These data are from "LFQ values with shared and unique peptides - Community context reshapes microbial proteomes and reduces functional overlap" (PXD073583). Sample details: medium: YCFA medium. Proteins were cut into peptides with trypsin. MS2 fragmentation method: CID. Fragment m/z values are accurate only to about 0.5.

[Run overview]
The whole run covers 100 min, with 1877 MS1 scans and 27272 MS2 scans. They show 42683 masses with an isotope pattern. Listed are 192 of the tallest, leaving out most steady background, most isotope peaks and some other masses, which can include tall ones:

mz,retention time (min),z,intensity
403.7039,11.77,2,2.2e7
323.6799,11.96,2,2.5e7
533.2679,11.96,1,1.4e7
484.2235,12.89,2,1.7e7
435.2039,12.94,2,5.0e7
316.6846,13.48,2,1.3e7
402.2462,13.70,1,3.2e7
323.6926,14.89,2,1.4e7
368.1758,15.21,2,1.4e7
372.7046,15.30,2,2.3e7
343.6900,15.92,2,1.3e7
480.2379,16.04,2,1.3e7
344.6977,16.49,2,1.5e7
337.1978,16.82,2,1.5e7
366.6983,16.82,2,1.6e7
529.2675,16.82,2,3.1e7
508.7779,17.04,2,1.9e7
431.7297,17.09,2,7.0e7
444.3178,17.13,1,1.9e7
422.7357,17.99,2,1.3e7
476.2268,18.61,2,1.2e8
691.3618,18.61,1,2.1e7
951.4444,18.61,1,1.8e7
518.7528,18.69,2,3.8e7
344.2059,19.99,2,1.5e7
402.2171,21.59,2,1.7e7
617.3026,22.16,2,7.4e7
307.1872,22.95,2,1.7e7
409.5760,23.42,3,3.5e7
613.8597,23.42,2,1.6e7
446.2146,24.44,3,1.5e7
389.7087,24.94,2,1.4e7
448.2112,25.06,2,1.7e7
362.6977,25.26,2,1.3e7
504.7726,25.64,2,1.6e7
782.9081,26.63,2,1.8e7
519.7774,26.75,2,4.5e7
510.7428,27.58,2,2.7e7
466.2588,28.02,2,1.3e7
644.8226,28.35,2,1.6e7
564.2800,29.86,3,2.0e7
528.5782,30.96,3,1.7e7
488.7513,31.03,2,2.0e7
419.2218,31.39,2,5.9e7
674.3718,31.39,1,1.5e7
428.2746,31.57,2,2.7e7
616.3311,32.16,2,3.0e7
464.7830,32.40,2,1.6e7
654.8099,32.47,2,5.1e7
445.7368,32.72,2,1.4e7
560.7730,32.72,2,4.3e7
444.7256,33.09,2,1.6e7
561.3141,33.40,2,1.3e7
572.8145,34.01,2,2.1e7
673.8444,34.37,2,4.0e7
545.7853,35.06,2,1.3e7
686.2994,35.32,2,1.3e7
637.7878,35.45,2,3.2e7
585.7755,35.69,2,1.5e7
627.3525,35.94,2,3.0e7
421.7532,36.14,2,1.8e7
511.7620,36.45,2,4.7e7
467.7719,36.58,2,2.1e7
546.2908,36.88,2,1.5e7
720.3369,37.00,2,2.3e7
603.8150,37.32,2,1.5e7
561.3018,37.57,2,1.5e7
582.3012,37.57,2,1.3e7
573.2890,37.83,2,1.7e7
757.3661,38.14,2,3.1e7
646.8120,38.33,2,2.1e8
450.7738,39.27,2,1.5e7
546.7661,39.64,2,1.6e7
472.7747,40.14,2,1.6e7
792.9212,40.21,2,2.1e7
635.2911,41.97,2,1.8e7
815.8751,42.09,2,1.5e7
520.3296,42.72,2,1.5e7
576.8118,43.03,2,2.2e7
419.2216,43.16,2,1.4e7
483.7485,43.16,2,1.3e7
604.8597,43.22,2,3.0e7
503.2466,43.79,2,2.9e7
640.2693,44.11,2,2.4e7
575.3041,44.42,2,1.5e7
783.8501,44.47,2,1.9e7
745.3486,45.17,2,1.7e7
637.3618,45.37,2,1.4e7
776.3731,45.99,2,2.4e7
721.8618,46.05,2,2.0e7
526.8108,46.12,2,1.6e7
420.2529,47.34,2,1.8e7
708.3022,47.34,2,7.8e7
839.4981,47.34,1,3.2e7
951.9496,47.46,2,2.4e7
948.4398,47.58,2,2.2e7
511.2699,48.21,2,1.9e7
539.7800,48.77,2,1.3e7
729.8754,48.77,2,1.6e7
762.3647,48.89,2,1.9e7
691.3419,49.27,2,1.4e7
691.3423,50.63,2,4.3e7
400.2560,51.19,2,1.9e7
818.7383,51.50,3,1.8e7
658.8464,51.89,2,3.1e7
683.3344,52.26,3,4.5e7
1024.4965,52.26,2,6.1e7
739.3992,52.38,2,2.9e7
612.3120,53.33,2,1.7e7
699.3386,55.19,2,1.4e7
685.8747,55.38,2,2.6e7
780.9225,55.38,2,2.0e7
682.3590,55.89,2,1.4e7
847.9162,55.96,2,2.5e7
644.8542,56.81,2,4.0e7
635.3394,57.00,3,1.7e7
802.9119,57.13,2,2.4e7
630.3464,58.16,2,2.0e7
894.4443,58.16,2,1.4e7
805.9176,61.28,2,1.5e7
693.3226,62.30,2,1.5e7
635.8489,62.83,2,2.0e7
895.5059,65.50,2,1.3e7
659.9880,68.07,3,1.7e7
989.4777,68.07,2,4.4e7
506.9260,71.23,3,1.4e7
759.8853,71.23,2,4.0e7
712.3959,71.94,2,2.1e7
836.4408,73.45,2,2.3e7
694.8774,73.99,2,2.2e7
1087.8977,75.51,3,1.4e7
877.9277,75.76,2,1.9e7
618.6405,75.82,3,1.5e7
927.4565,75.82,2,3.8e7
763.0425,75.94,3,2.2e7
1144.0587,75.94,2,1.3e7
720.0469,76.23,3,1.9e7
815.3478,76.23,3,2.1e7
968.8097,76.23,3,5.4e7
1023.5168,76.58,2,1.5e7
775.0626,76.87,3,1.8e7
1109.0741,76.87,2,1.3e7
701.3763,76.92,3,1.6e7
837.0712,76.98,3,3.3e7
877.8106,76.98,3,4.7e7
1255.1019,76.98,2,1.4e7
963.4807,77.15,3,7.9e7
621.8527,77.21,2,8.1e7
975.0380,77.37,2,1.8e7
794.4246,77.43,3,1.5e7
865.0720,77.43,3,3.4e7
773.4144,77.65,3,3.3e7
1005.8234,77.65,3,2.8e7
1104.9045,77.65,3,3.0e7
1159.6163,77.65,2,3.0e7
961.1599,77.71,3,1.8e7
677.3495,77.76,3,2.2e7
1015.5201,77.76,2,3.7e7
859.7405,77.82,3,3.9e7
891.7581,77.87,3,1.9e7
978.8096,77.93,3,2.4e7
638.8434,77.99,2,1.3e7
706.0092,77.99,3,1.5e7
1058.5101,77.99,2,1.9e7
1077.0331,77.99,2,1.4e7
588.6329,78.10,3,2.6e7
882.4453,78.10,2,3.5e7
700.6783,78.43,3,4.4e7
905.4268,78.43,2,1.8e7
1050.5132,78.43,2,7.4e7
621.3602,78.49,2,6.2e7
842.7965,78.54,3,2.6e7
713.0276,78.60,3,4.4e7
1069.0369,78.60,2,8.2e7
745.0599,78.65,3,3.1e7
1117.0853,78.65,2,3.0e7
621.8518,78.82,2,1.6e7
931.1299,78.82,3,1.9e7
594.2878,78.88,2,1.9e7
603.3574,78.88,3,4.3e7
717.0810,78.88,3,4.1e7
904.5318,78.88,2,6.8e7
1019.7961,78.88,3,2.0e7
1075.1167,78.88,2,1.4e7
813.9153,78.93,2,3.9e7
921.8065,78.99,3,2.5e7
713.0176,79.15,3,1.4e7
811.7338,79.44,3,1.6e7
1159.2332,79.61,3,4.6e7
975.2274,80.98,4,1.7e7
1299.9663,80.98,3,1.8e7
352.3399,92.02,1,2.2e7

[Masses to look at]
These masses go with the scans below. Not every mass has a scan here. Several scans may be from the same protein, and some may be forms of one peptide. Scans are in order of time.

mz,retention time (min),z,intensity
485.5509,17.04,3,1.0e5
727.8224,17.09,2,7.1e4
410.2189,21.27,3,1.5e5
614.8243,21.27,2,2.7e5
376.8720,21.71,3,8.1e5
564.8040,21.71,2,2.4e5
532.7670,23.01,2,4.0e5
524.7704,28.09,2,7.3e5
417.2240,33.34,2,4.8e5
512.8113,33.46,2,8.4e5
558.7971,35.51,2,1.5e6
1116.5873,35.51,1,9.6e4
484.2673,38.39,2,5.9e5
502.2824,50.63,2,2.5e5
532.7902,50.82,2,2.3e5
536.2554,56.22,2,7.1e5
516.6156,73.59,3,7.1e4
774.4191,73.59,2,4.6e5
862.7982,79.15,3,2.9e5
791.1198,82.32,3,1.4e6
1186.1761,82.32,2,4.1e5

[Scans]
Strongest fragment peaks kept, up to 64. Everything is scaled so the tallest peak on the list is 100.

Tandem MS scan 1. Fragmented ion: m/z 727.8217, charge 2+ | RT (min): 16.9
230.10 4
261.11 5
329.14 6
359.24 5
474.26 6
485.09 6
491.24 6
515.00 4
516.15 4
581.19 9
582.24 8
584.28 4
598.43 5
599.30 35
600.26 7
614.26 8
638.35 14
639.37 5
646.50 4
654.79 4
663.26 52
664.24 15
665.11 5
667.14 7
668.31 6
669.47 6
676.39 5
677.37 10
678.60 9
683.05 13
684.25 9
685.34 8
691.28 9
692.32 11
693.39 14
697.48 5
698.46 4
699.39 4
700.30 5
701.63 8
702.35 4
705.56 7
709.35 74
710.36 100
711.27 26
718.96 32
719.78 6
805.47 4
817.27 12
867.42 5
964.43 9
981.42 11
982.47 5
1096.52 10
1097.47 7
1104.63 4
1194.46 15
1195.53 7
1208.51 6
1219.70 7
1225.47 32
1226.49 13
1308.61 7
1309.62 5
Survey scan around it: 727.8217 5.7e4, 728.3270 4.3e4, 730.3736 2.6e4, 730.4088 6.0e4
Leading candidate: TKEDNNDFTENK (very strong, 99%)
Protein: Beta-carotene 15,15'-monooxygenase (SAMN02745229_01720, A0A1M5YU18, Butyrivibrio fibrisolvens)
Assignments:
230.10 4 b2
261.11 5 y2
329.14 6 unknown
359.24 5 b3
474.26 6 unknown
485.09 6 unknown
491.24 6 y4
515.00 4 unknown
516.15 4 unknown
581.19 9 unknown
582.24 8 unknown
584.28 4 unknown
598.43 5 unknown
599.30 35 unknown
600.26 7 unknown
614.26 8 unknown
638.35 14 y5
639.37 5 y5 iso1
646.50 4 unknown
654.79 4 unknown
663.26 52 unknown
664.24 15 unknown
665.11 5 unknown
667.14 7 unknown
668.31 6 unknown
669.47 6 unknown
676.39 5 unknown
677.37 10 y11(2+)
678.60 9 unknown
683.05 13 unknown
684.25 9 unknown
685.34 8 unknown
691.28 9 unknown
692.32 11 unknown
693.39 14 unknown
697.48 5 unknown
698.46 4 unknown
699.39 4 unknown
700.30 5 unknown
701.63 8 unknown
702.35 4 b6
705.56 7 unknown
709.35 74 unknown
710.36 100 unknown
711.27 26 unknown
718.96 32 p-H2O(2+)
719.78 6 unknown
805.47 4 unknown
817.27 12 b7
867.42 5 y7
964.43 9 b8
981.42 11 y8
982.47 5 y8 iso1
1096.52 10 y9
1097.47 7 y9 iso1
1104.63 4 unknown
1194.46 15 b10
1195.53 7 b10 iso1
1208.51 6 y10-NH3
1219.70 7 unknown
1225.47 32 y10
1226.49 13 y10 iso1
1308.61 7 b11
1309.62 5 b11 iso1

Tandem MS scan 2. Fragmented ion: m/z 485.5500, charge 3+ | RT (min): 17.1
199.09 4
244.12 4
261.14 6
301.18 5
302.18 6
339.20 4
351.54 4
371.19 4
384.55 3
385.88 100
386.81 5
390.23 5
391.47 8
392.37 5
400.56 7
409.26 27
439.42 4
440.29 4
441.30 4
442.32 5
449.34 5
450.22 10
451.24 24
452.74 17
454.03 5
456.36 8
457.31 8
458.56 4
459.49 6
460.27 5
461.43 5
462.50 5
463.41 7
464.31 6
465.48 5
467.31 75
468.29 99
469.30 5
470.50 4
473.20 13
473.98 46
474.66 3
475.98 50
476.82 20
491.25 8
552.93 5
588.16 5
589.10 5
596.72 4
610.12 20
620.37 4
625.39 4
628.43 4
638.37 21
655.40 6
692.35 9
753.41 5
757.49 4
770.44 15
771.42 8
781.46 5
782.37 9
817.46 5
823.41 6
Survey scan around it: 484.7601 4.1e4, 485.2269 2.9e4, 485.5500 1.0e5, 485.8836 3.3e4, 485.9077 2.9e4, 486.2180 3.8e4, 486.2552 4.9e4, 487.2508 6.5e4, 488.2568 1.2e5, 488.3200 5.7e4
The same neutral mass as scan 1, at another charge and at about the same time. The peaks in common include that scan's b7, y2, y4 and y5.
Leading candidate: TKEDNNDFTENK (very strong, 99%)
Protein: Beta-carotene 15,15'-monooxygenase (SAMN02745229_01720, A0A1M5YU18, Butyrivibrio fibrisolvens)
Assignments:
199.09 4 unknown
244.12 4 unknown
261.14 6 y2
301.18 5 unknown
302.18 6 unknown
339.20 4 unknown
351.54 4 unknown
371.19 4 unknown
384.55 3 unknown
385.88 100 unknown
386.81 5 unknown
390.23 5 y3
391.47 8 unknown
392.37 5 unknown
400.56 7 unknown
409.26 27 b7(2+)
439.42 4 unknown
440.29 4 unknown
441.30 4 unknown
442.32 5 unknown
449.34 5 unknown
450.22 10 unknown
451.24 24 unknown
452.74 17 unknown
454.03 5 unknown
456.36 8 unknown
457.31 8 b4-NH3
458.56 4 unknown
459.49 6 unknown
460.27 5 unknown
461.43 5 unknown
462.50 5 unknown
463.41 7 unknown
464.31 6 unknown
465.48 5 unknown
467.31 75 unknown
468.29 99 unknown
469.30 5 unknown
470.50 4 unknown
473.20 13 y4-H2O
473.98 46 b4 or b8-H2O(2+)
474.66 3 unknown
475.98 50 unknown
476.82 20 unknown
491.25 8 y4
552.93 5 unknown
588.16 5 b5
589.10 5 unknown
596.72 4 unknown
610.12 20 unknown
620.37 4 unknown
625.39 4 unknown
628.43 4 unknown
638.37 21 y5
655.40 6 unknown
692.35 9 unknown
753.41 5 y6
757.49 4 unknown
770.44 15 unknown
771.42 8 unknown
781.46 5 unknown
782.37 9 unknown
817.46 5 b7
823.41 6 unknown

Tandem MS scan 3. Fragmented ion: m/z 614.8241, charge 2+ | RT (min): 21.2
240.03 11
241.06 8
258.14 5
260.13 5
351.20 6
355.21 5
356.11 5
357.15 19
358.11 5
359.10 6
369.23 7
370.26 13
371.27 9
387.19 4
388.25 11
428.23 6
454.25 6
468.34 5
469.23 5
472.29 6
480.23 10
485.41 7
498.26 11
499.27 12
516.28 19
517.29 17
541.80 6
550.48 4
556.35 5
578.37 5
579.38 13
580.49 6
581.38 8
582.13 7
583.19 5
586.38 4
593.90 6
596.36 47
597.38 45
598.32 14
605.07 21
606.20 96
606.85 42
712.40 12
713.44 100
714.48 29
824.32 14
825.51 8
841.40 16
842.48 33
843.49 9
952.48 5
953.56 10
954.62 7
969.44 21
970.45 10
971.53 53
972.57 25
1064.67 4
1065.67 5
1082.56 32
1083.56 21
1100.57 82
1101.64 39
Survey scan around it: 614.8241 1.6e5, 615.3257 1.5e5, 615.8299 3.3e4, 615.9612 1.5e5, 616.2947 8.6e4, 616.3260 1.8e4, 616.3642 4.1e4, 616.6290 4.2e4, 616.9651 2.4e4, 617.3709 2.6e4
Leading candidate: KEEEPVEQIK (very strong, 99%)
Protein: Translation initiation factor IF-2 (infB, A0A1M6CDV7, Butyrivibrio fibrisolvens)
Assignments:
240.03 11 b2-H2O
241.06 8 unknown
258.14 5 b2
260.13 5 y2
351.20 6 unknown
355.21 5 unknown
356.11 5 unknown
357.15 19 y6(2+) or b6(2+)
358.11 5 unknown
359.10 6 unknown
369.23 7 b3-H2O
370.26 13 y3-H2O or b3-NH3
371.27 9 unknown
387.19 4 b3
388.25 11 y3
428.23 6 unknown
454.25 6 unknown
468.34 5 unknown
469.23 5 unknown
472.29 6 unknown
480.23 10 unknown
485.41 7 unknown
498.26 11 b4-H2O
499.27 12 b4-NH3 or y4-H2O
516.28 19 b4
517.29 17 y4
541.80 6 unknown
550.48 4 unknown
556.35 5 unknown
578.37 5 unknown
579.38 13 unknown
580.49 6 unknown
581.38 8 unknown
582.13 7 unknown
583.19 5 unknown
586.38 4 unknown
593.90 6 unknown
596.36 47 unknown
597.38 45 unknown
598.32 14 unknown
605.07 21 unknown
606.20 96 p-H2O(2+)
606.85 42 unknown
712.40 12 b6
713.44 100 y6
714.48 29 y6 iso1
824.32 14 b7-NH3
825.51 8 unknown
841.40 16 b7
842.48 33 y7
843.49 9 y7 iso1
952.48 5 b8-NH3
953.56 10 y8-H2O
954.62 7 y8-H2O iso1
969.44 21 b8
970.45 10 b8 iso1
971.53 53 y8
972.57 25 y8 iso1
1064.67 4 b9-H2O
1065.67 5 b9-NH3
1082.56 32 b9
1083.56 21 unknown
1100.57 82 y9
1101.64 39 y9 iso1

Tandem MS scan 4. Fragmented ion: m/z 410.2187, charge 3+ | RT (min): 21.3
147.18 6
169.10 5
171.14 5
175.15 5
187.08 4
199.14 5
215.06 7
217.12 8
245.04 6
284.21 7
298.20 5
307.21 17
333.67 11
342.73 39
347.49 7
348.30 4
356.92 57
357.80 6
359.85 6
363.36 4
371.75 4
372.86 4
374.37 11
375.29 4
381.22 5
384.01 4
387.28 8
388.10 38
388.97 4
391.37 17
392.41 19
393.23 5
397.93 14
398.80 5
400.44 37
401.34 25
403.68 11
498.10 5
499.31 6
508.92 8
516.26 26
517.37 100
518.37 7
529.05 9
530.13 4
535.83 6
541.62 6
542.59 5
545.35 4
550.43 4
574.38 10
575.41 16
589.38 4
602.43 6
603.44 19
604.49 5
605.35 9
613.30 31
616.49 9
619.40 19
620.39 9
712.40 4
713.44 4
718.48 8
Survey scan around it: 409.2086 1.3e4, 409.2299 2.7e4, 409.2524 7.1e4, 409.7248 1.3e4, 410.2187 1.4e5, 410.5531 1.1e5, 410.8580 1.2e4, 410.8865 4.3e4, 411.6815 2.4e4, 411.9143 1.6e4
Same neutral mass as scan 3, at another charge and at about the same time. The peaks in common include that scan's b3, b4, b6 and y4.
Leading candidate: KEEEPVEQIK (very strong, 99%)
Protein: Translation initiation factor IF-2 (infB, A0A1M6CDV7, Butyrivibrio fibrisolvens)
Assignments:
147.18 6 y1
169.10 5 unknown
171.14 5 unknown
175.15 5 unknown
187.08 4 unknown
199.14 5 unknown
215.06 7 unknown
217.12 8 unknown
245.04 6 unknown
284.21 7 unknown
298.20 5 unknown
307.21 17 b5(2+)
333.67 11 unknown
342.73 39 unknown
347.49 7 unknown
348.30 4 unknown
356.92 57 b6(2+)
357.80 6 unknown
359.85 6 unknown
363.36 4 unknown
371.75 4 unknown
372.86 4 unknown
374.37 11 unknown
375.29 4 unknown
381.22 5 unknown
384.01 4 unknown
387.28 8 b3
388.10 38 unknown
388.97 4 unknown
391.37 17 unknown
392.41 19 unknown
393.23 5 unknown
397.93 14 unknown
398.80 5 unknown
400.44 37 unknown
401.34 25 unknown
403.68 11 unknown
498.10 5 unknown
499.31 6 unknown
508.92 8 unknown
516.26 26 b4
517.37 100 y4
518.37 7 y4 iso1
529.05 9 unknown
530.13 4 unknown
535.83 6 unknown
541.62 6 unknown
542.59 5 unknown
545.35 4 unknown
550.43 4 unknown
574.38 10 unknown
575.41 16 unknown
589.38 4 unknown
602.43 6 unknown
603.44 19 unknown
604.49 5 unknown
605.35 9 unknown
613.30 31 b5
616.49 9 y5
619.40 19 unknown
620.39 9 unknown
712.40 4 b6
713.44 4 unknown
718.48 8 unknown

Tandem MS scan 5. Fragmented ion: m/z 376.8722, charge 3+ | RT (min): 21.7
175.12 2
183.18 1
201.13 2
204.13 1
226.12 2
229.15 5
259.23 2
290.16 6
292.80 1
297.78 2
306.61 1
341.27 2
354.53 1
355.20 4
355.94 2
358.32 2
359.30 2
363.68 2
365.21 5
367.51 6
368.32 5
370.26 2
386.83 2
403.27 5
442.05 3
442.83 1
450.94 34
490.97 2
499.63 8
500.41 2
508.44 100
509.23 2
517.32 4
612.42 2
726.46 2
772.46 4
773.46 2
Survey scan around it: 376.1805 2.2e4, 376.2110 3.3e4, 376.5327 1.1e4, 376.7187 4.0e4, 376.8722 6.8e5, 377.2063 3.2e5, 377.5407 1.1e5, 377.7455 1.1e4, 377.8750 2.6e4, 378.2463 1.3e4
Leading candidate: IDKPSANIDR (very strong, 99%)
Protein: Translation initiation factor IF-2 (infB, A0A1M6CDV7, Butyrivibrio fibrisolvens)
Assignments:
175.12 2 unknown
183.18 1 unknown
201.13 2 unknown
204.13 1 unknown
226.12 2 unknown
229.15 5 b2
259.23 2 unknown
290.16 6 y2
292.80 1 unknown
297.78 2 b6-H2O(2+)
306.61 1 unknown
341.27 2 unknown
354.53 1 unknown
355.20 4 unknown
355.94 2 unknown
358.32 2 unknown
359.30 2 unknown
363.68 2 b7(2+)
365.21 5 unknown
367.51 6 unknown
368.32 5 unknown
370.26 2 unknown
386.83 2 y7(2+)
403.27 5 y3
442.05 3 unknown
442.83 1 unknown
450.94 34 y8(2+)
490.97 2 unknown
499.63 8 unknown
500.41 2 unknown
508.44 100 y9(2+)
509.23 2 unknown
517.32 4 y4
612.42 2 unknown
726.46 2 b7
772.46 4 y7
773.46 2 y7 iso1

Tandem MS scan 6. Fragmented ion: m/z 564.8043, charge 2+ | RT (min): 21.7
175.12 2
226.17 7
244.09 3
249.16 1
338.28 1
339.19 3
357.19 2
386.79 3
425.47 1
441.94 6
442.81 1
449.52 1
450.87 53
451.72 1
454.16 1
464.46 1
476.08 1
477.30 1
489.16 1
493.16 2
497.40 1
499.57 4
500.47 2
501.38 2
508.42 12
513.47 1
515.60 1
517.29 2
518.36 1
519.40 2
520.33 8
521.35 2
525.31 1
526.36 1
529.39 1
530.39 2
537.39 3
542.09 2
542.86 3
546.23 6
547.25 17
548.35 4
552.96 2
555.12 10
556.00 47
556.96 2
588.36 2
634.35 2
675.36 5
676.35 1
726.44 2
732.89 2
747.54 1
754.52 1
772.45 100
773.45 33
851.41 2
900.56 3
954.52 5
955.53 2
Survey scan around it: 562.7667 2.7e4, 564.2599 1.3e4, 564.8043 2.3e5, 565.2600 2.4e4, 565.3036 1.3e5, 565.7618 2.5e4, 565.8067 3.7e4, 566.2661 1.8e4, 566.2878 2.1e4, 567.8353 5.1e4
Same neutral mass as scan 5, at another charge and at about the same time. The peaks in common include scan 5's b7, y4, y7, y7(2+), y8(2+) and y9(2+).
Leading candidate: IDKPSANIDR (very strong, 99%)
Protein: Translation initiation factor IF-2 (infB, A0A1M6CDV7, Butyrivibrio fibrisolvens)
Assignments:
175.12 2 unknown
226.17 7 unknown
244.09 3 unknown
249.16 1 unknown
338.28 1 unknown
339.19 3 b3-H2O
357.19 2 b3
386.79 3 y7(2+)
425.47 1 unknown
441.94 6 unknown
442.81 1 unknown
449.52 1 unknown
450.87 53 y8(2+)
451.72 1 unknown
454.16 1 unknown
464.46 1 unknown
476.08 1 unknown
477.30 1 unknown
489.16 1 unknown
493.16 2 unknown
497.40 1 unknown
499.57 4 unknown
500.47 2 unknown
501.38 2 unknown
508.42 12 y9(2+)
513.47 1 unknown
515.60 1 unknown
517.29 2 y4
518.36 1 unknown
519.40 2 unknown
520.33 8 unknown
521.35 2 unknown
525.31 1 unknown
526.36 1 unknown
529.39 1 unknown
530.39 2 unknown
537.39 3 unknown
542.09 2 unknown
542.86 3 unknown
546.23 6 unknown
547.25 17 unknown
548.35 4 unknown
552.96 2 unknown
555.12 10 unknown
556.00 47 p-H2O(2+)
556.96 2 unknown
588.36 2 y5
634.35 2 unknown
675.36 5 y6
676.35 1 y6 iso1
726.44 2 b7
732.89 2 unknown
747.54 1 unknown
754.52 1 unknown
772.45 100 y7
773.45 33 y7 iso1
851.41 2 unknown
900.56 3 y8
954.52 5 b9
955.53 2 b9 iso1

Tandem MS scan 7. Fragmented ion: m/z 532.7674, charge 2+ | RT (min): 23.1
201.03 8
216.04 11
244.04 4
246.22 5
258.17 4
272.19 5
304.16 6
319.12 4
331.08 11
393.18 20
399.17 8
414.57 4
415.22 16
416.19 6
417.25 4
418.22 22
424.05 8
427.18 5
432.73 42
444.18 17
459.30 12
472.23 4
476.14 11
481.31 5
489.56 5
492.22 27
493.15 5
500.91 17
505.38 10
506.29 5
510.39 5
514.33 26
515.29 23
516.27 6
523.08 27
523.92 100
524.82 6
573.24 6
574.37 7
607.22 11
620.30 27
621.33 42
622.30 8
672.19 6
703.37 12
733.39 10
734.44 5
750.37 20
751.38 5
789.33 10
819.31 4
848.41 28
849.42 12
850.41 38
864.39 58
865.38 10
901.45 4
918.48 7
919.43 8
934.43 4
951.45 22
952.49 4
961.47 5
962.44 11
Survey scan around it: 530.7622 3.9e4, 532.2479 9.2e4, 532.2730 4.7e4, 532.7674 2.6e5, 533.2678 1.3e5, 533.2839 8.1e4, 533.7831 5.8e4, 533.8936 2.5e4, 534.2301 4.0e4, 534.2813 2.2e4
Leading candidate: LSNEEVM(+15.99)VK (very strong, 99%)
Protein: Translation initiation factor IF-2 (infB, A0A1M6CDV7, Butyrivibrio fibrisolvens)
Assignments:
201.03 8 b2
216.04 11 unknown
244.04 4 unknown
246.22 5 y2
258.17 4 unknown
272.19 5 unknown
304.16 6 unknown
319.12 4 unknown
331.08 11 unknown
393.18 20 y3
399.17 8 unknown
414.57 4 unknown
415.22 16 unknown
416.19 6 unknown
417.25 4 unknown
418.22 22 unknown
424.05 8 unknown
427.18 5 b4-NH3
432.73 42 y7(2+)
444.18 17 b4
459.30 12 unknown
472.23 4 unknown
476.14 11 y8(2+)
481.31 5 unknown
489.56 5 unknown
492.22 27 y4
493.15 5 y4 iso1
500.91 17 unknown
505.38 10 unknown
506.29 5 unknown
510.39 5 unknown
514.33 26 unknown
515.29 23 unknown
516.27 6 unknown
523.08 27 unknown
523.92 100 p-H2O(2+)
524.82 6 unknown
573.24 6 b5
574.37 7 unknown
607.22 11 unknown
620.30 27 unknown
621.33 42 y5
622.30 8 y5 iso1
672.19 6 b6
703.37 12 unknown
733.39 10 unknown
734.44 5 unknown
750.37 20 y6
751.38 5 y6 iso1
789.33 10 unknown
819.31 4 b7
848.41 28 unknown
849.42 12 unknown
850.41 38 unknown
864.39 58 y7
865.38 10 y7 iso1
901.45 4 b8-NH3
918.48 7 b8
919.43 8 unknown
934.43 4 y8-NH3
951.45 22 y8
952.49 4 y8 iso1
961.47 5 unknown
962.44 11 unknown

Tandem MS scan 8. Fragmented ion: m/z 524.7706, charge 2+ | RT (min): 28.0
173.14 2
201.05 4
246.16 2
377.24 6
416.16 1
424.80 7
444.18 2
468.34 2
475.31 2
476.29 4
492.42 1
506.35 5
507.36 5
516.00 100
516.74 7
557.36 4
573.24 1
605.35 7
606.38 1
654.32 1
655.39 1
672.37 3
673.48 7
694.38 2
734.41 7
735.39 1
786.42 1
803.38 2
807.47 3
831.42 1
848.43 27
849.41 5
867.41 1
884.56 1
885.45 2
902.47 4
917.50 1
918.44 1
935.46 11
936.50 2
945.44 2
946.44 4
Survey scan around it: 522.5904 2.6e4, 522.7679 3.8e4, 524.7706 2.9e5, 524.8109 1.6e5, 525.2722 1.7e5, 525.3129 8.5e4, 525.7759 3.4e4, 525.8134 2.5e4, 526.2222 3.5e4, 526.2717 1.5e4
Relative to scan 7, the neutral mass is about 15.99 Da lighter. Recurring here: scan 7's b2, b4, b5, b6 and y2. Shifted by that mass: scan 7's b7 to 803.38, b8 to 902.47, y3 to 377.24, y4 to 476.29, y5 to 605.35.
Leading candidate: LSNEEVMVK (very strong, 99%)
Protein: Translation initiation factor IF-2 (infB, A0A1M6CDV7, Butyrivibrio fibrisolvens)
Assignments:
173.14 2 a2
201.05 4 b2
246.16 2 y2
377.24 6 y3
416.16 1 unknown
424.80 7 y7(2+)
444.18 2 b4
468.34 2 y8(2+)
475.31 2 unknown
476.29 4 y4
492.42 1 unknown
506.35 5 unknown
507.36 5 unknown
516.00 100 p-H2O(2+)
516.74 7 unknown
557.36 4 unknown
573.24 1 b5
605.35 7 y5
606.38 1 y5 iso1
654.32 1 unknown
655.39 1 unknown
672.37 3 b6
673.48 7 unknown
694.38 2 unknown
734.41 7 y6
735.39 1 y6 iso1
786.42 1 unknown
803.38 2 b7
807.47 3 unknown
831.42 1 unknown
848.43 27 y7
849.41 5 y7 iso1
867.41 1 unknown
884.56 1 unknown
885.45 2 b8-NH3
902.47 4 b8
917.50 1 unknown
918.44 1 unknown
935.46 11 y8
936.50 2 y8 iso1
945.44 2 unknown
946.44 4 unknown

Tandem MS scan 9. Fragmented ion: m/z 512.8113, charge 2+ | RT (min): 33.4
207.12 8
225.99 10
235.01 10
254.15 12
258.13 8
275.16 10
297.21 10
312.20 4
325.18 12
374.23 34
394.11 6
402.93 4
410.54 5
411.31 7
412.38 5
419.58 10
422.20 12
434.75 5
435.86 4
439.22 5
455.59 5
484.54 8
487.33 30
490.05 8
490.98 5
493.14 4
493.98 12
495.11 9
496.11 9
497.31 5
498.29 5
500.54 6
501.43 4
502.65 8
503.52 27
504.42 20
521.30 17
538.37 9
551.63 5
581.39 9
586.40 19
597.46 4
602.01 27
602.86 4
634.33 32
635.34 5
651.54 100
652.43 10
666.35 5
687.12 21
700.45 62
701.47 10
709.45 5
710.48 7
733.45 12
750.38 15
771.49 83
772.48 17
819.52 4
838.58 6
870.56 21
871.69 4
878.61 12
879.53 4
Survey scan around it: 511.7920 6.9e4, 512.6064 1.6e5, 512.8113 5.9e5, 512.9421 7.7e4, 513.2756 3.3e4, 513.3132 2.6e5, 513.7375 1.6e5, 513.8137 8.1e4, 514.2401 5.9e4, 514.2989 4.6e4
Leading candidate: GPVANVLVQK (very strong, 99%)
Protein: Translation initiation factor IF-2 (infB, A0A1M6CDV7, Butyrivibrio fibrisolvens)
Assignments:
207.12 8 unknown
225.99 10 unknown
235.01 10 unknown
254.15 12 b3
258.13 8 y2-NH3
275.16 10 y2
297.21 10 a4
312.20 4 unknown
325.18 12 b4
374.23 34 y3
394.11 6 unknown
402.93 4 unknown
410.54 5 unknown
411.31 7 unknown
412.38 5 unknown
419.58 10 unknown
422.20 12 b5-NH3
434.75 5 unknown
435.86 4 unknown
439.22 5 b5
455.59 5 unknown
484.54 8 unknown
487.33 30 y4
490.05 8 unknown
490.98 5 unknown
493.14 4 unknown
493.98 12 unknown
495.11 9 unknown
496.11 9 unknown
497.31 5 unknown
498.29 5 unknown
500.54 6 unknown
501.43 4 unknown
502.65 8 unknown
503.52 27 unknown
504.42 20 unknown
521.30 17 b6-NH3
538.37 9 b6
551.63 5 unknown
581.39 9 unknown
586.40 19 y5
597.46 4 unknown
602.01 27 unknown
602.86 4 unknown
634.33 32 b7-NH3
635.34 5 b7-NH3 iso1
651.54 100 b7
652.43 10 b7 iso1
666.35 5 unknown
687.12 21 unknown
700.45 62 y6
701.47 10 y6 iso1
709.45 5 unknown
710.48 7 unknown
733.45 12 b8-NH3
750.38 15 b8
771.49 83 y7
772.48 17 y7 iso1
819.52 4 unknown
838.58 6 unknown
870.56 21 y8
871.69 4 y8 iso1
878.61 12 b9
879.53 4 b9 iso1

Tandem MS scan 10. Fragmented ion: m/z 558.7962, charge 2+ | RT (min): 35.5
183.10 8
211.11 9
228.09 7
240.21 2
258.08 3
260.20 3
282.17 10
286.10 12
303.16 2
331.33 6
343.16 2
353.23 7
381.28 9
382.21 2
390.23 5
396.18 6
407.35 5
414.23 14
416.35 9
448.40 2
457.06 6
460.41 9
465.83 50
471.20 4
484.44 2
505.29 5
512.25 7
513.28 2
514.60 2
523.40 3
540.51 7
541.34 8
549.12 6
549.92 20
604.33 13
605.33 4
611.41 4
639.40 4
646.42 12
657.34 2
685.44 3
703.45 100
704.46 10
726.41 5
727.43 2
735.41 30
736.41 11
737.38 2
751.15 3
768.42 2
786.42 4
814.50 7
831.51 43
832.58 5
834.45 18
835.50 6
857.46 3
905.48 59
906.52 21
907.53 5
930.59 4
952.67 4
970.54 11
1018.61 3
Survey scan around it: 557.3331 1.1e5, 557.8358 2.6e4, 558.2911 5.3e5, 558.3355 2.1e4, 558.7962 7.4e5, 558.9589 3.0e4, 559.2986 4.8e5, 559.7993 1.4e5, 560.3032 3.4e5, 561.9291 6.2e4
Leading candidate: ADVQGSVEALK (very strong, 99%)
Protein: Translation initiation factor IF-2 (infB, A0A1M6CDV7, Butyrivibrio fibrisolvens)
Assignments:
183.10 8 unknown
211.11 9 unknown
228.09 7 unknown
240.21 2 unknown
258.08 3 unknown
260.20 3 y2
282.17 10 unknown
286.10 12 b3
303.16 2 unknown
331.33 6 y3
343.16 2 unknown
353.23 7 unknown
381.28 9 unknown
382.21 2 unknown
390.23 5 unknown
396.18 6 b4-H2O
407.35 5 unknown
414.23 14 b4
416.35 9 y8(2+)
448.40 2 unknown
457.06 6 unknown
460.41 9 y4
465.83 50 y9(2+)
471.20 4 b5
484.44 2 unknown
505.29 5 unknown
512.25 7 unknown
513.28 2 unknown
514.60 2 unknown
523.40 3 y10(2+)
540.51 7 unknown
541.34 8 y5-H2O or b6-NH3
549.12 6 unknown
549.92 20 p-H2O(2+)
604.33 13 unknown
605.33 4 unknown
611.41 4 unknown
639.40 4 b7-H2O
646.42 12 y6
657.34 2 b7
685.44 3 y7-H2O
703.45 100 y7
704.46 10 y7 iso1
726.41 5 unknown
727.43 2 unknown
735.41 30 unknown
736.41 11 unknown
737.38 2 unknown
751.15 3 unknown
768.42 2 b8-H2O
786.42 4 b8
814.50 7 y8-NH3
831.51 43 y8
832.58 5 y8 iso1
834.45 18 unknown
835.50 6 unknown
857.46 3 b9
905.48 59 unknown
906.52 21 unknown
907.53 5 unknown
930.59 4 y9
952.67 4 b10-H2O
970.54 11 b10
1018.61 3 unknown

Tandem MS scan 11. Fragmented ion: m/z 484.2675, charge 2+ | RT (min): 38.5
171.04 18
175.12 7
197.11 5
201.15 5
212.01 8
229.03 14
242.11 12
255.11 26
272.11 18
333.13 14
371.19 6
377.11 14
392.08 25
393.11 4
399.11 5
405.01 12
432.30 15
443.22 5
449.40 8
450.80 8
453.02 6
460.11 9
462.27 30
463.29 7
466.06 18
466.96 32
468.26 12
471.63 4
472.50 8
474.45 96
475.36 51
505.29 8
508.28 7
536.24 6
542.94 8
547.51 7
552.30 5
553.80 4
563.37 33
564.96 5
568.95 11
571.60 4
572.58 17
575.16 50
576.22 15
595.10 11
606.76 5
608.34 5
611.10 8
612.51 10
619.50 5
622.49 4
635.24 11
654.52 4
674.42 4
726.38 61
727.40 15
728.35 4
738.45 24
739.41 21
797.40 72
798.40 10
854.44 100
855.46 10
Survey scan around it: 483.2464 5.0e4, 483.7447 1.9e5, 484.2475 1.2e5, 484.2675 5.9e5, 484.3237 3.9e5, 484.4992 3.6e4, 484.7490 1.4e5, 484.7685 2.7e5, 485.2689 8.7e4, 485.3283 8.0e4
Leading candidate: IGAYMVSVK (very strong, 99%)
Protein: Translation initiation factor IF-2 (infB, A0A1M6CDV7, Butyrivibrio fibrisolvens)
Assignments:
171.04 18 b2
175.12 7 unknown
197.11 5 unknown
201.15 5 unknown
212.01 8 unknown
229.03 14 unknown
242.11 12 b3
255.11 26 unknown
272.11 18 unknown
333.13 14 y3
371.19 6 unknown
377.11 14 unknown
392.08 25 unknown
393.11 4 unknown
399.11 5 unknown
405.01 12 unknown
432.30 15 y4
443.22 5 unknown
449.40 8 unknown
450.80 8 unknown
453.02 6 unknown
460.11 9 unknown
462.27 30 unknown
463.29 7 unknown
466.06 18 unknown
466.96 32 unknown
468.26 12 unknown
471.63 4 unknown
472.50 8 unknown
474.45 96 unknown
475.36 51 unknown
505.29 8 unknown
508.28 7 a5
536.24 6 b5
542.94 8 unknown
547.51 7 unknown
552.30 5 unknown
553.80 4 unknown
563.37 33 y5
564.96 5 unknown
568.95 11 unknown
571.60 4 unknown
572.58 17 unknown
575.16 50 unknown
576.22 15 unknown
595.10 11 unknown
606.76 5 unknown
608.34 5 unknown
611.10 8 unknown
612.51 10 unknown
619.50 5 unknown
622.49 4 unknown
635.24 11 b6
654.52 4 unknown
674.42 4 unknown
726.38 61 y6
727.40 15 y6 iso1
728.35 4 unknown
738.45 24 unknown
739.41 21 unknown
797.40 72 y7
798.40 10 y7 iso1
854.44 100 y8
855.46 10 y8 iso1

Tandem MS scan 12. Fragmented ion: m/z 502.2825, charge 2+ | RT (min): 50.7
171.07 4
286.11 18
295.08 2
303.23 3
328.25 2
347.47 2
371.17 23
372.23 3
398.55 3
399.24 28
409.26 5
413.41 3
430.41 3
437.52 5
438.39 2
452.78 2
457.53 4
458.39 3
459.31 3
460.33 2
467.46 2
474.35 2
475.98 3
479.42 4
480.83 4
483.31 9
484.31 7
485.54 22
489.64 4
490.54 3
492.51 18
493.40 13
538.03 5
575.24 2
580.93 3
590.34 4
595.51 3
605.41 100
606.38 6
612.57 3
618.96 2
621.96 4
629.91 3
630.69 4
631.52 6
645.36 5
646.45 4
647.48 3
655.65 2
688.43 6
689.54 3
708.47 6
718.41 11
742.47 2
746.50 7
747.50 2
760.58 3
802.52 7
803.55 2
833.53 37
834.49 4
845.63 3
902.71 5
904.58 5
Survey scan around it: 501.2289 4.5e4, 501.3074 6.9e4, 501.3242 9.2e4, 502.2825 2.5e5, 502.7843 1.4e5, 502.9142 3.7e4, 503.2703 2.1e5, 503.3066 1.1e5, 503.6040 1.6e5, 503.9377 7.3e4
Leading candidate: VADLPVFSR (very strong, 99%)
Protein: Beta-carotene 15,15'-monooxygenase (SAMN02745229_01720, A0A1M5YU18, Butyrivibrio fibrisolvens)
Assignments:
171.07 4 b2
286.11 18 b3
295.08 2 unknown
303.23 3 unknown
328.25 2 unknown
347.47 2 unknown
371.17 23 a4
372.23 3 unknown
398.55 3 unknown
399.24 28 b4
409.26 5 y3
413.41 3 unknown
430.41 3 unknown
437.52 5 unknown
438.39 2 unknown
452.78 2 unknown
457.53 4 unknown
458.39 3 unknown
459.31 3 unknown
460.33 2 unknown
467.46 2 unknown
474.35 2 unknown
475.98 3 unknown
479.42 4 unknown
480.83 4 unknown
483.31 9 unknown
484.31 7 unknown
485.54 22 unknown
489.64 4 unknown
490.54 3 unknown
492.51 18 unknown
493.40 13 unknown
538.03 5 unknown
575.24 2 unknown
580.93 3 unknown
590.34 4 unknown
595.51 3 b6
605.41 100 y5
606.38 6 y5 iso1
612.57 3 unknown
618.96 2 unknown
621.96 4 unknown
629.91 3 unknown
630.69 4 unknown
631.52 6 unknown
645.36 5 unknown
646.45 4 unknown
647.48 3 unknown
655.65 2 unknown
688.43 6 unknown
689.54 3 unknown
708.47 6 unknown
718.41 11 y6
742.47 2 b7
746.50 7 unknown
747.50 2 unknown
760.58 3 unknown
802.52 7 unknown
803.55 2 unknown
833.53 37 y7
834.49 4 y7 iso1
845.63 3 unknown
902.71 5 unknown
904.58 5 y8

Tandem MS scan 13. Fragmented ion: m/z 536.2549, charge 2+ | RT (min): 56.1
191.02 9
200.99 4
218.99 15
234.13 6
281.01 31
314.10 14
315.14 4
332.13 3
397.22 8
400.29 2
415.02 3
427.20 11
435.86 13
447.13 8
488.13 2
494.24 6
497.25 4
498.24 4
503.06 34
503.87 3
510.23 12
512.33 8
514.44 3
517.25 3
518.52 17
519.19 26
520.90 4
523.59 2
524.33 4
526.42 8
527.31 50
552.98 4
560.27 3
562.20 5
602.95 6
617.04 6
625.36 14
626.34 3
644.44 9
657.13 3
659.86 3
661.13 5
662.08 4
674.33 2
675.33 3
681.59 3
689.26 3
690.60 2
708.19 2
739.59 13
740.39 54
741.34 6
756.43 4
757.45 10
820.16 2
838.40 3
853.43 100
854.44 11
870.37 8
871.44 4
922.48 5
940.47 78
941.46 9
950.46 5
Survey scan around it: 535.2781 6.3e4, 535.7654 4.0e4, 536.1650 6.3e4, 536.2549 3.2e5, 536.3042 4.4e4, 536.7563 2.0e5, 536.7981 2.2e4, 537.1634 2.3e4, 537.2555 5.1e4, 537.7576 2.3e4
Leading candidate: MSLDDLYSK (very strong, 99%)
Protein: Translation initiation factor IF-2 (infB, A0A1M6CDV7, Butyrivibrio fibrisolvens)
Assignments:
191.02 9 a2
200.99 4 b2-H2O
218.99 15 b2
234.13 6 y2
281.01 31 unknown
314.10 14 b3-H2O
315.14 4 unknown
332.13 3 b3
397.22 8 y3
400.29 2 unknown
415.02 3 unknown
427.20 11 y7(2+)
435.86 13 unknown
447.13 8 b4
488.13 2 unknown
494.24 6 unknown
497.25 4 unknown
498.24 4 unknown
503.06 34 unknown
503.87 3 unknown
510.23 12 y4
512.33 8 unknown
514.44 3 unknown
517.25 3 unknown
518.52 17 unknown
519.19 26 unknown
520.90 4 unknown
523.59 2 unknown
524.33 4 unknown
526.42 8 unknown
527.31 50 p-H2O(2+)
552.98 4 unknown
560.27 3 unknown
562.20 5 b5
602.95 6 unknown
617.04 6 unknown
625.36 14 y5
626.34 3 y5 iso1
644.44 9 unknown
657.13 3 unknown
659.86 3 unknown
661.13 5 unknown
662.08 4 unknown
674.33 2 unknown
675.33 3 b6
681.59 3 unknown
689.26 3 unknown
690.60 2 unknown
708.19 2 unknown
739.59 13 unknown
740.39 54 y6
741.34 6 y6 iso1
756.43 4 unknown
757.45 10 unknown
820.16 2 unknown
838.40 3 b7
853.43 100 y7
854.44 11 y7 iso1
870.37 8 unknown
871.44 4 unknown
922.48 5 y8-H2O
940.47 78 y8
941.46 9 y8 iso1
950.46 5 unknown

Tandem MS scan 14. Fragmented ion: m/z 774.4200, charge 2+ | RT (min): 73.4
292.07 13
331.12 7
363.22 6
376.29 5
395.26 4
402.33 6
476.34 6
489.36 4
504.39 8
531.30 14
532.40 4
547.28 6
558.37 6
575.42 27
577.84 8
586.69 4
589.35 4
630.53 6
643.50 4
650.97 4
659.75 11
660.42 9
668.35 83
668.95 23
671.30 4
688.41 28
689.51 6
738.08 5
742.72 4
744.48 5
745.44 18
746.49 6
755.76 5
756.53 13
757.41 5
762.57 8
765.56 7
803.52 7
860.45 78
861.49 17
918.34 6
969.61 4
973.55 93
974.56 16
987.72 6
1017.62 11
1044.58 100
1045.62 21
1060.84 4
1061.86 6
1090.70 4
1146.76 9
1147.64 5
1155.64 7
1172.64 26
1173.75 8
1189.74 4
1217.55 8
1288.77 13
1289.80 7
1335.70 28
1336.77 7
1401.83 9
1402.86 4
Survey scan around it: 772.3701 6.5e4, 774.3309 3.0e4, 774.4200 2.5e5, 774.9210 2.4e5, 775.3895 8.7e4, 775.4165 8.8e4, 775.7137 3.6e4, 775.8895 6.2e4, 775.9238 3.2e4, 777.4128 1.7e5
Leading candidate: VIYQAIDDVEAALK (very strong, 99%)
Protein: Translation initiation factor IF-2 (infB, A0A1M6CDV7, Butyrivibrio fibrisolvens)
Assignments:
292.07 13 unknown
331.12 7 y3
363.22 6 unknown
376.29 5 b3
395.26 4 unknown
402.33 6 y4
476.34 6 a4
489.36 4 unknown
504.39 8 b4
531.30 14 y5
532.40 4 y5 iso1
547.28 6 a5
558.37 6 b5-NH3
575.42 27 b5
577.84 8 unknown
586.69 4 unknown
589.35 4 unknown
630.53 6 y6
643.50 4 unknown
650.97 4 unknown
659.75 11 unknown
660.42 9 a6
668.35 83 y12(2+)
668.95 23 unknown
671.30 4 b6-NH3
688.41 28 b6
689.51 6 b6 iso1
738.08 5 unknown
742.72 4 unknown
744.48 5 unknown
745.44 18 y7
746.49 6 y7 iso1
755.76 5 unknown
756.53 13 unknown
757.41 5 unknown
762.57 8 unknown
765.56 7 p-H2O(2+)
803.52 7 b7
860.45 78 y8
861.49 17 y8 iso1
918.34 6 b8
969.61 4 unknown
973.55 93 y9
974.56 16 y9 iso1
987.72 6 unknown
1017.62 11 b9
1044.58 100 y10
1045.62 21 y10 iso1
1060.84 4 unknown
1061.86 6 unknown
1090.70 4 unknown
1146.76 9 b10
1147.64 5 b10 iso1
1155.64 7 y11-NH3
1172.64 26 y11
1173.75 8 y11 iso1
1189.74 4 unknown
1217.55 8 b11
1288.77 13 b12
1289.80 7 b12 iso1
1335.70 28 y12
1336.77 7 y12 iso1
1401.83 9 b13
1402.86 4 b13 iso1

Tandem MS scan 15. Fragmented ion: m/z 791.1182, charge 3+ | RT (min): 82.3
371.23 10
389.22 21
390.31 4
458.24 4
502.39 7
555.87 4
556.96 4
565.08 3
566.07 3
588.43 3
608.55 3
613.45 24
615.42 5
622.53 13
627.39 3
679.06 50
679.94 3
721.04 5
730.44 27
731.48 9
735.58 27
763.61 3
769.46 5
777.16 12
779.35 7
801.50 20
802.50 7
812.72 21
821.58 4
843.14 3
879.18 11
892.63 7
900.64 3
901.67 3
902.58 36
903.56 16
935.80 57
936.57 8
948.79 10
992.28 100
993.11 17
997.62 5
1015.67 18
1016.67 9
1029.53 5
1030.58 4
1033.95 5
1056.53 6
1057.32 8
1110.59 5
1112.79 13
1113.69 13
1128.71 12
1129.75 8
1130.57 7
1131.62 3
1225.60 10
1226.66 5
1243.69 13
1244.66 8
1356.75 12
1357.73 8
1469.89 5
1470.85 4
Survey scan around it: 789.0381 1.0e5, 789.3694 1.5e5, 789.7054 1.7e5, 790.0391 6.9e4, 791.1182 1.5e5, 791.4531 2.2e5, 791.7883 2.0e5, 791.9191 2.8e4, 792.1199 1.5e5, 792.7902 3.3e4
Leading candidate: TGEGIDTLLETIILTADILELK (strong, 90%)
Protein: Translation initiation factor IF-2 (infB, A0A1M6CDV7, Butyrivibrio fibrisolvens)
Assignments:
371.23 10 y3-H2O
389.22 21 y3
390.31 4 y3 iso1
458.24 4 b5
502.39 7 y4
555.87 4 unknown
556.96 4 b11-H2O(2+)
565.08 3 unknown
566.07 3 unknown
588.43 3 unknown
608.55 3 unknown
613.45 24 b12-H2O(2+)
615.42 5 y5
622.53 13 b12(2+)
627.39 3 unknown
679.06 50 b13(2+)
679.94 3 unknown
721.04 5 unknown
730.44 27 y6
731.48 9 y6 iso1
735.58 27 b14(2+)
763.61 3 unknown
769.46 5 b8-H2O
777.16 12 b15-H2O(2+)
779.35 7 unknown
801.50 20 y7
802.50 7 y7 iso1
812.72 21 b16-H2O(2+)
821.58 4 b16(2+)
843.14 3 unknown
879.18 11 b17(2+)
892.63 7 unknown
900.64 3 unknown
901.67 3 unknown
902.58 36 y8
903.56 16 y8 iso1
935.80 57 b18(2+)
936.57 8 unknown
948.79 10 y17-H2O(2+)
992.28 100 b19(2+)
993.11 17 unknown
997.62 5 y9-H2O
1015.67 18 y9
1016.67 9 y9 iso1
1029.53 5 b10
1030.58 4 b10 iso1
1033.95 5 unknown
1056.53 6 b20(2+)
1057.32 8 unknown
1110.59 5 unknown
1112.79 13 unknown
1113.69 13 unknown
1128.71 12 y10
1129.75 8 y10 iso1
1130.57 7 unknown
1131.62 3 unknown
1225.60 10 b12-H2O
1226.66 5 b12-H2O iso1
1243.69 13 b12
1244.66 8 b12 iso1
1356.75 12 b13
1357.73 8 b13 iso1
1469.89 5 b14
1470.85 4 b14 iso1

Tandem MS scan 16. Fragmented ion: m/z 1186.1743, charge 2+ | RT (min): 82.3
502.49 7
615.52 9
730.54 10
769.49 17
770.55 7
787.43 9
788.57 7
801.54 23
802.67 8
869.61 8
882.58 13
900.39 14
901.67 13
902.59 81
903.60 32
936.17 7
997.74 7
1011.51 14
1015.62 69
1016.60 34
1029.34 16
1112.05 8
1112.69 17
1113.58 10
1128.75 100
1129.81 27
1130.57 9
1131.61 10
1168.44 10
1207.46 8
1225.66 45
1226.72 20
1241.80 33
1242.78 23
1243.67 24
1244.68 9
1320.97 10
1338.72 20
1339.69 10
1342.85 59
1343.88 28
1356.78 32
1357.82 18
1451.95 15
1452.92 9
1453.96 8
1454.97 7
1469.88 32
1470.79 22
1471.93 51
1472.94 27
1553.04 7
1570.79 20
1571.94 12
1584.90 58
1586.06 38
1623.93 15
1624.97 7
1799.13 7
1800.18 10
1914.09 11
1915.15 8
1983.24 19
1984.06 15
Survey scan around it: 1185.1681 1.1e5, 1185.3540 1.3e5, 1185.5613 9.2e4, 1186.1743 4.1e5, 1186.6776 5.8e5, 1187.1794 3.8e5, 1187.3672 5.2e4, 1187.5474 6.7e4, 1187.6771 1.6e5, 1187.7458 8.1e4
The same neutral mass as scan 15, in a different charge state and at about the same time. Shared peaks include that scan's b14, y4, y5, y6, y7, y8, y9 and y10.
Leading candidate: TGEGIDTLLETIILTADILELK (strong, 90%)
Protein: Translation initiation factor IF-2 (infB, A0A1M6CDV7, Butyrivibrio fibrisolvens)
Assignments:
502.49 7 y4
615.52 9 y5
730.54 10 y6
769.49 17 b8-H2O
770.55 7 b8-H2O iso1
787.43 9 b8
788.57 7 unknown
801.54 23 y7
802.67 8 y7 iso1
869.61 8 unknown
882.58 13 b9-H2O
900.39 14 b9 or y16(2+)
901.67 13 unknown
902.59 81 y8
903.60 32 y8 iso1
936.17 7 unknown
997.74 7 y9-H2O
1011.51 14 b10-H2O
1015.62 69 y9
1016.60 34 y9 iso1
1029.34 16 unknown
1112.05 8 unknown
1112.69 17 b11-H2O
1113.58 10 b11-H2O iso1
1128.75 100 y10
1129.81 27 y10 iso1
1130.57 9 unknown
1131.61 10 unknown
1168.44 10 unknown
1207.46 8 unknown
1225.66 45 b12-H2O
1226.72 20 b12-H2O iso1
1241.80 33 y11
1242.78 23 y11 iso1
1243.67 24 b12
1244.68 9 b12 iso1
1320.97 10 unknown
1338.72 20 b13-H2O
1339.69 10 b13-H2O iso1
1342.85 59 y12
1343.88 28 y12 iso1
1356.78 32 b13
1357.82 18 b13 iso1
1451.95 15 unknown
1452.92 9 unknown
1453.96 8 unknown
1454.97 7 unknown
1469.88 32 b14
1470.79 22 b14 iso1
1471.93 51 y13
1472.94 27 y13 iso1
1553.04 7 b15-H2O
1570.79 20 b15
1571.94 12 b15 iso1
1584.90 58 y14
1586.06 38 y14 iso1
1623.93 15 b16-H2O
1624.97 7 b16-H2O iso1
1799.13 7 y16
1800.18 10 unknown
1914.09 11 y17
1915.15 8 y17 iso1
1983.24 19 b19
1984.06 15 b19 iso1

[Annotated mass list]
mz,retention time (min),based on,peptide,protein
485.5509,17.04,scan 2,TKEDNNDFTENK,"Beta-carotene 15,15'-monooxygenase (A0A1M5YU18)"
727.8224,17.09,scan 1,TKEDNNDFTENK,"Beta-carotene 15,15'-monooxygenase (A0A1M5YU18)"
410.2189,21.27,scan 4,KEEEPVEQIK,infB
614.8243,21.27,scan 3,KEEEPVEQIK,infB
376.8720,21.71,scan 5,IDKPSANIDR,infB
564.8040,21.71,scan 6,IDKPSANIDR,infB
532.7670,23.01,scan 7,LSNEEVM(+15.99)VK,infB
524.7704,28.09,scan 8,LSNEEVMVK,infB
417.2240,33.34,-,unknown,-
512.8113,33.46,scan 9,GPVANVLVQK,infB
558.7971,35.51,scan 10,ADVQGSVEALK,infB
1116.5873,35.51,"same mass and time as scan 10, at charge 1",ADVQGSVEALK,infB
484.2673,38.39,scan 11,IGAYMVSVK,infB
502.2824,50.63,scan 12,VADLPVFSR,"Beta-carotene 15,15'-monooxygenase (A0A1M5YU18)"
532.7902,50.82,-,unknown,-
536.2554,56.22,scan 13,MSLDDLYSK,infB
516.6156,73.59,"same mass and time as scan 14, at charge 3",VIYQAIDDVEAALK,infB
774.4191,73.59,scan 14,VIYQAIDDVEAALK,infB
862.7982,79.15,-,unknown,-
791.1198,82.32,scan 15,TGEGIDTLLETIILTADILELK,infB
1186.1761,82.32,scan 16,TGEGIDTLLETIILTADILELK,infB

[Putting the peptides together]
- Scans 1, 2 and 12: 2 peptides of Beta-carotene 15,15'-monooxygenase (SAMN02745229_01720, A0A1M5YU18, Butyrivibrio fibrisolvens). These scans cover residues 43-51 and 286-297 of its 301 residues.
- Scans 3, 4, 5, 6, 7, 8, 9, 10, 11, 13, 14, 15 and 16: 9 peptides of Translation initiation factor IF-2 (infB, A0A1M6CDV7, Butyrivibrio fibrisolvens). These scans cover residues 419-428, 549-557, 621-630, 658-679, 700-709, 794-802, 817-827, 833-841 and 892-905 of its 1010 residues.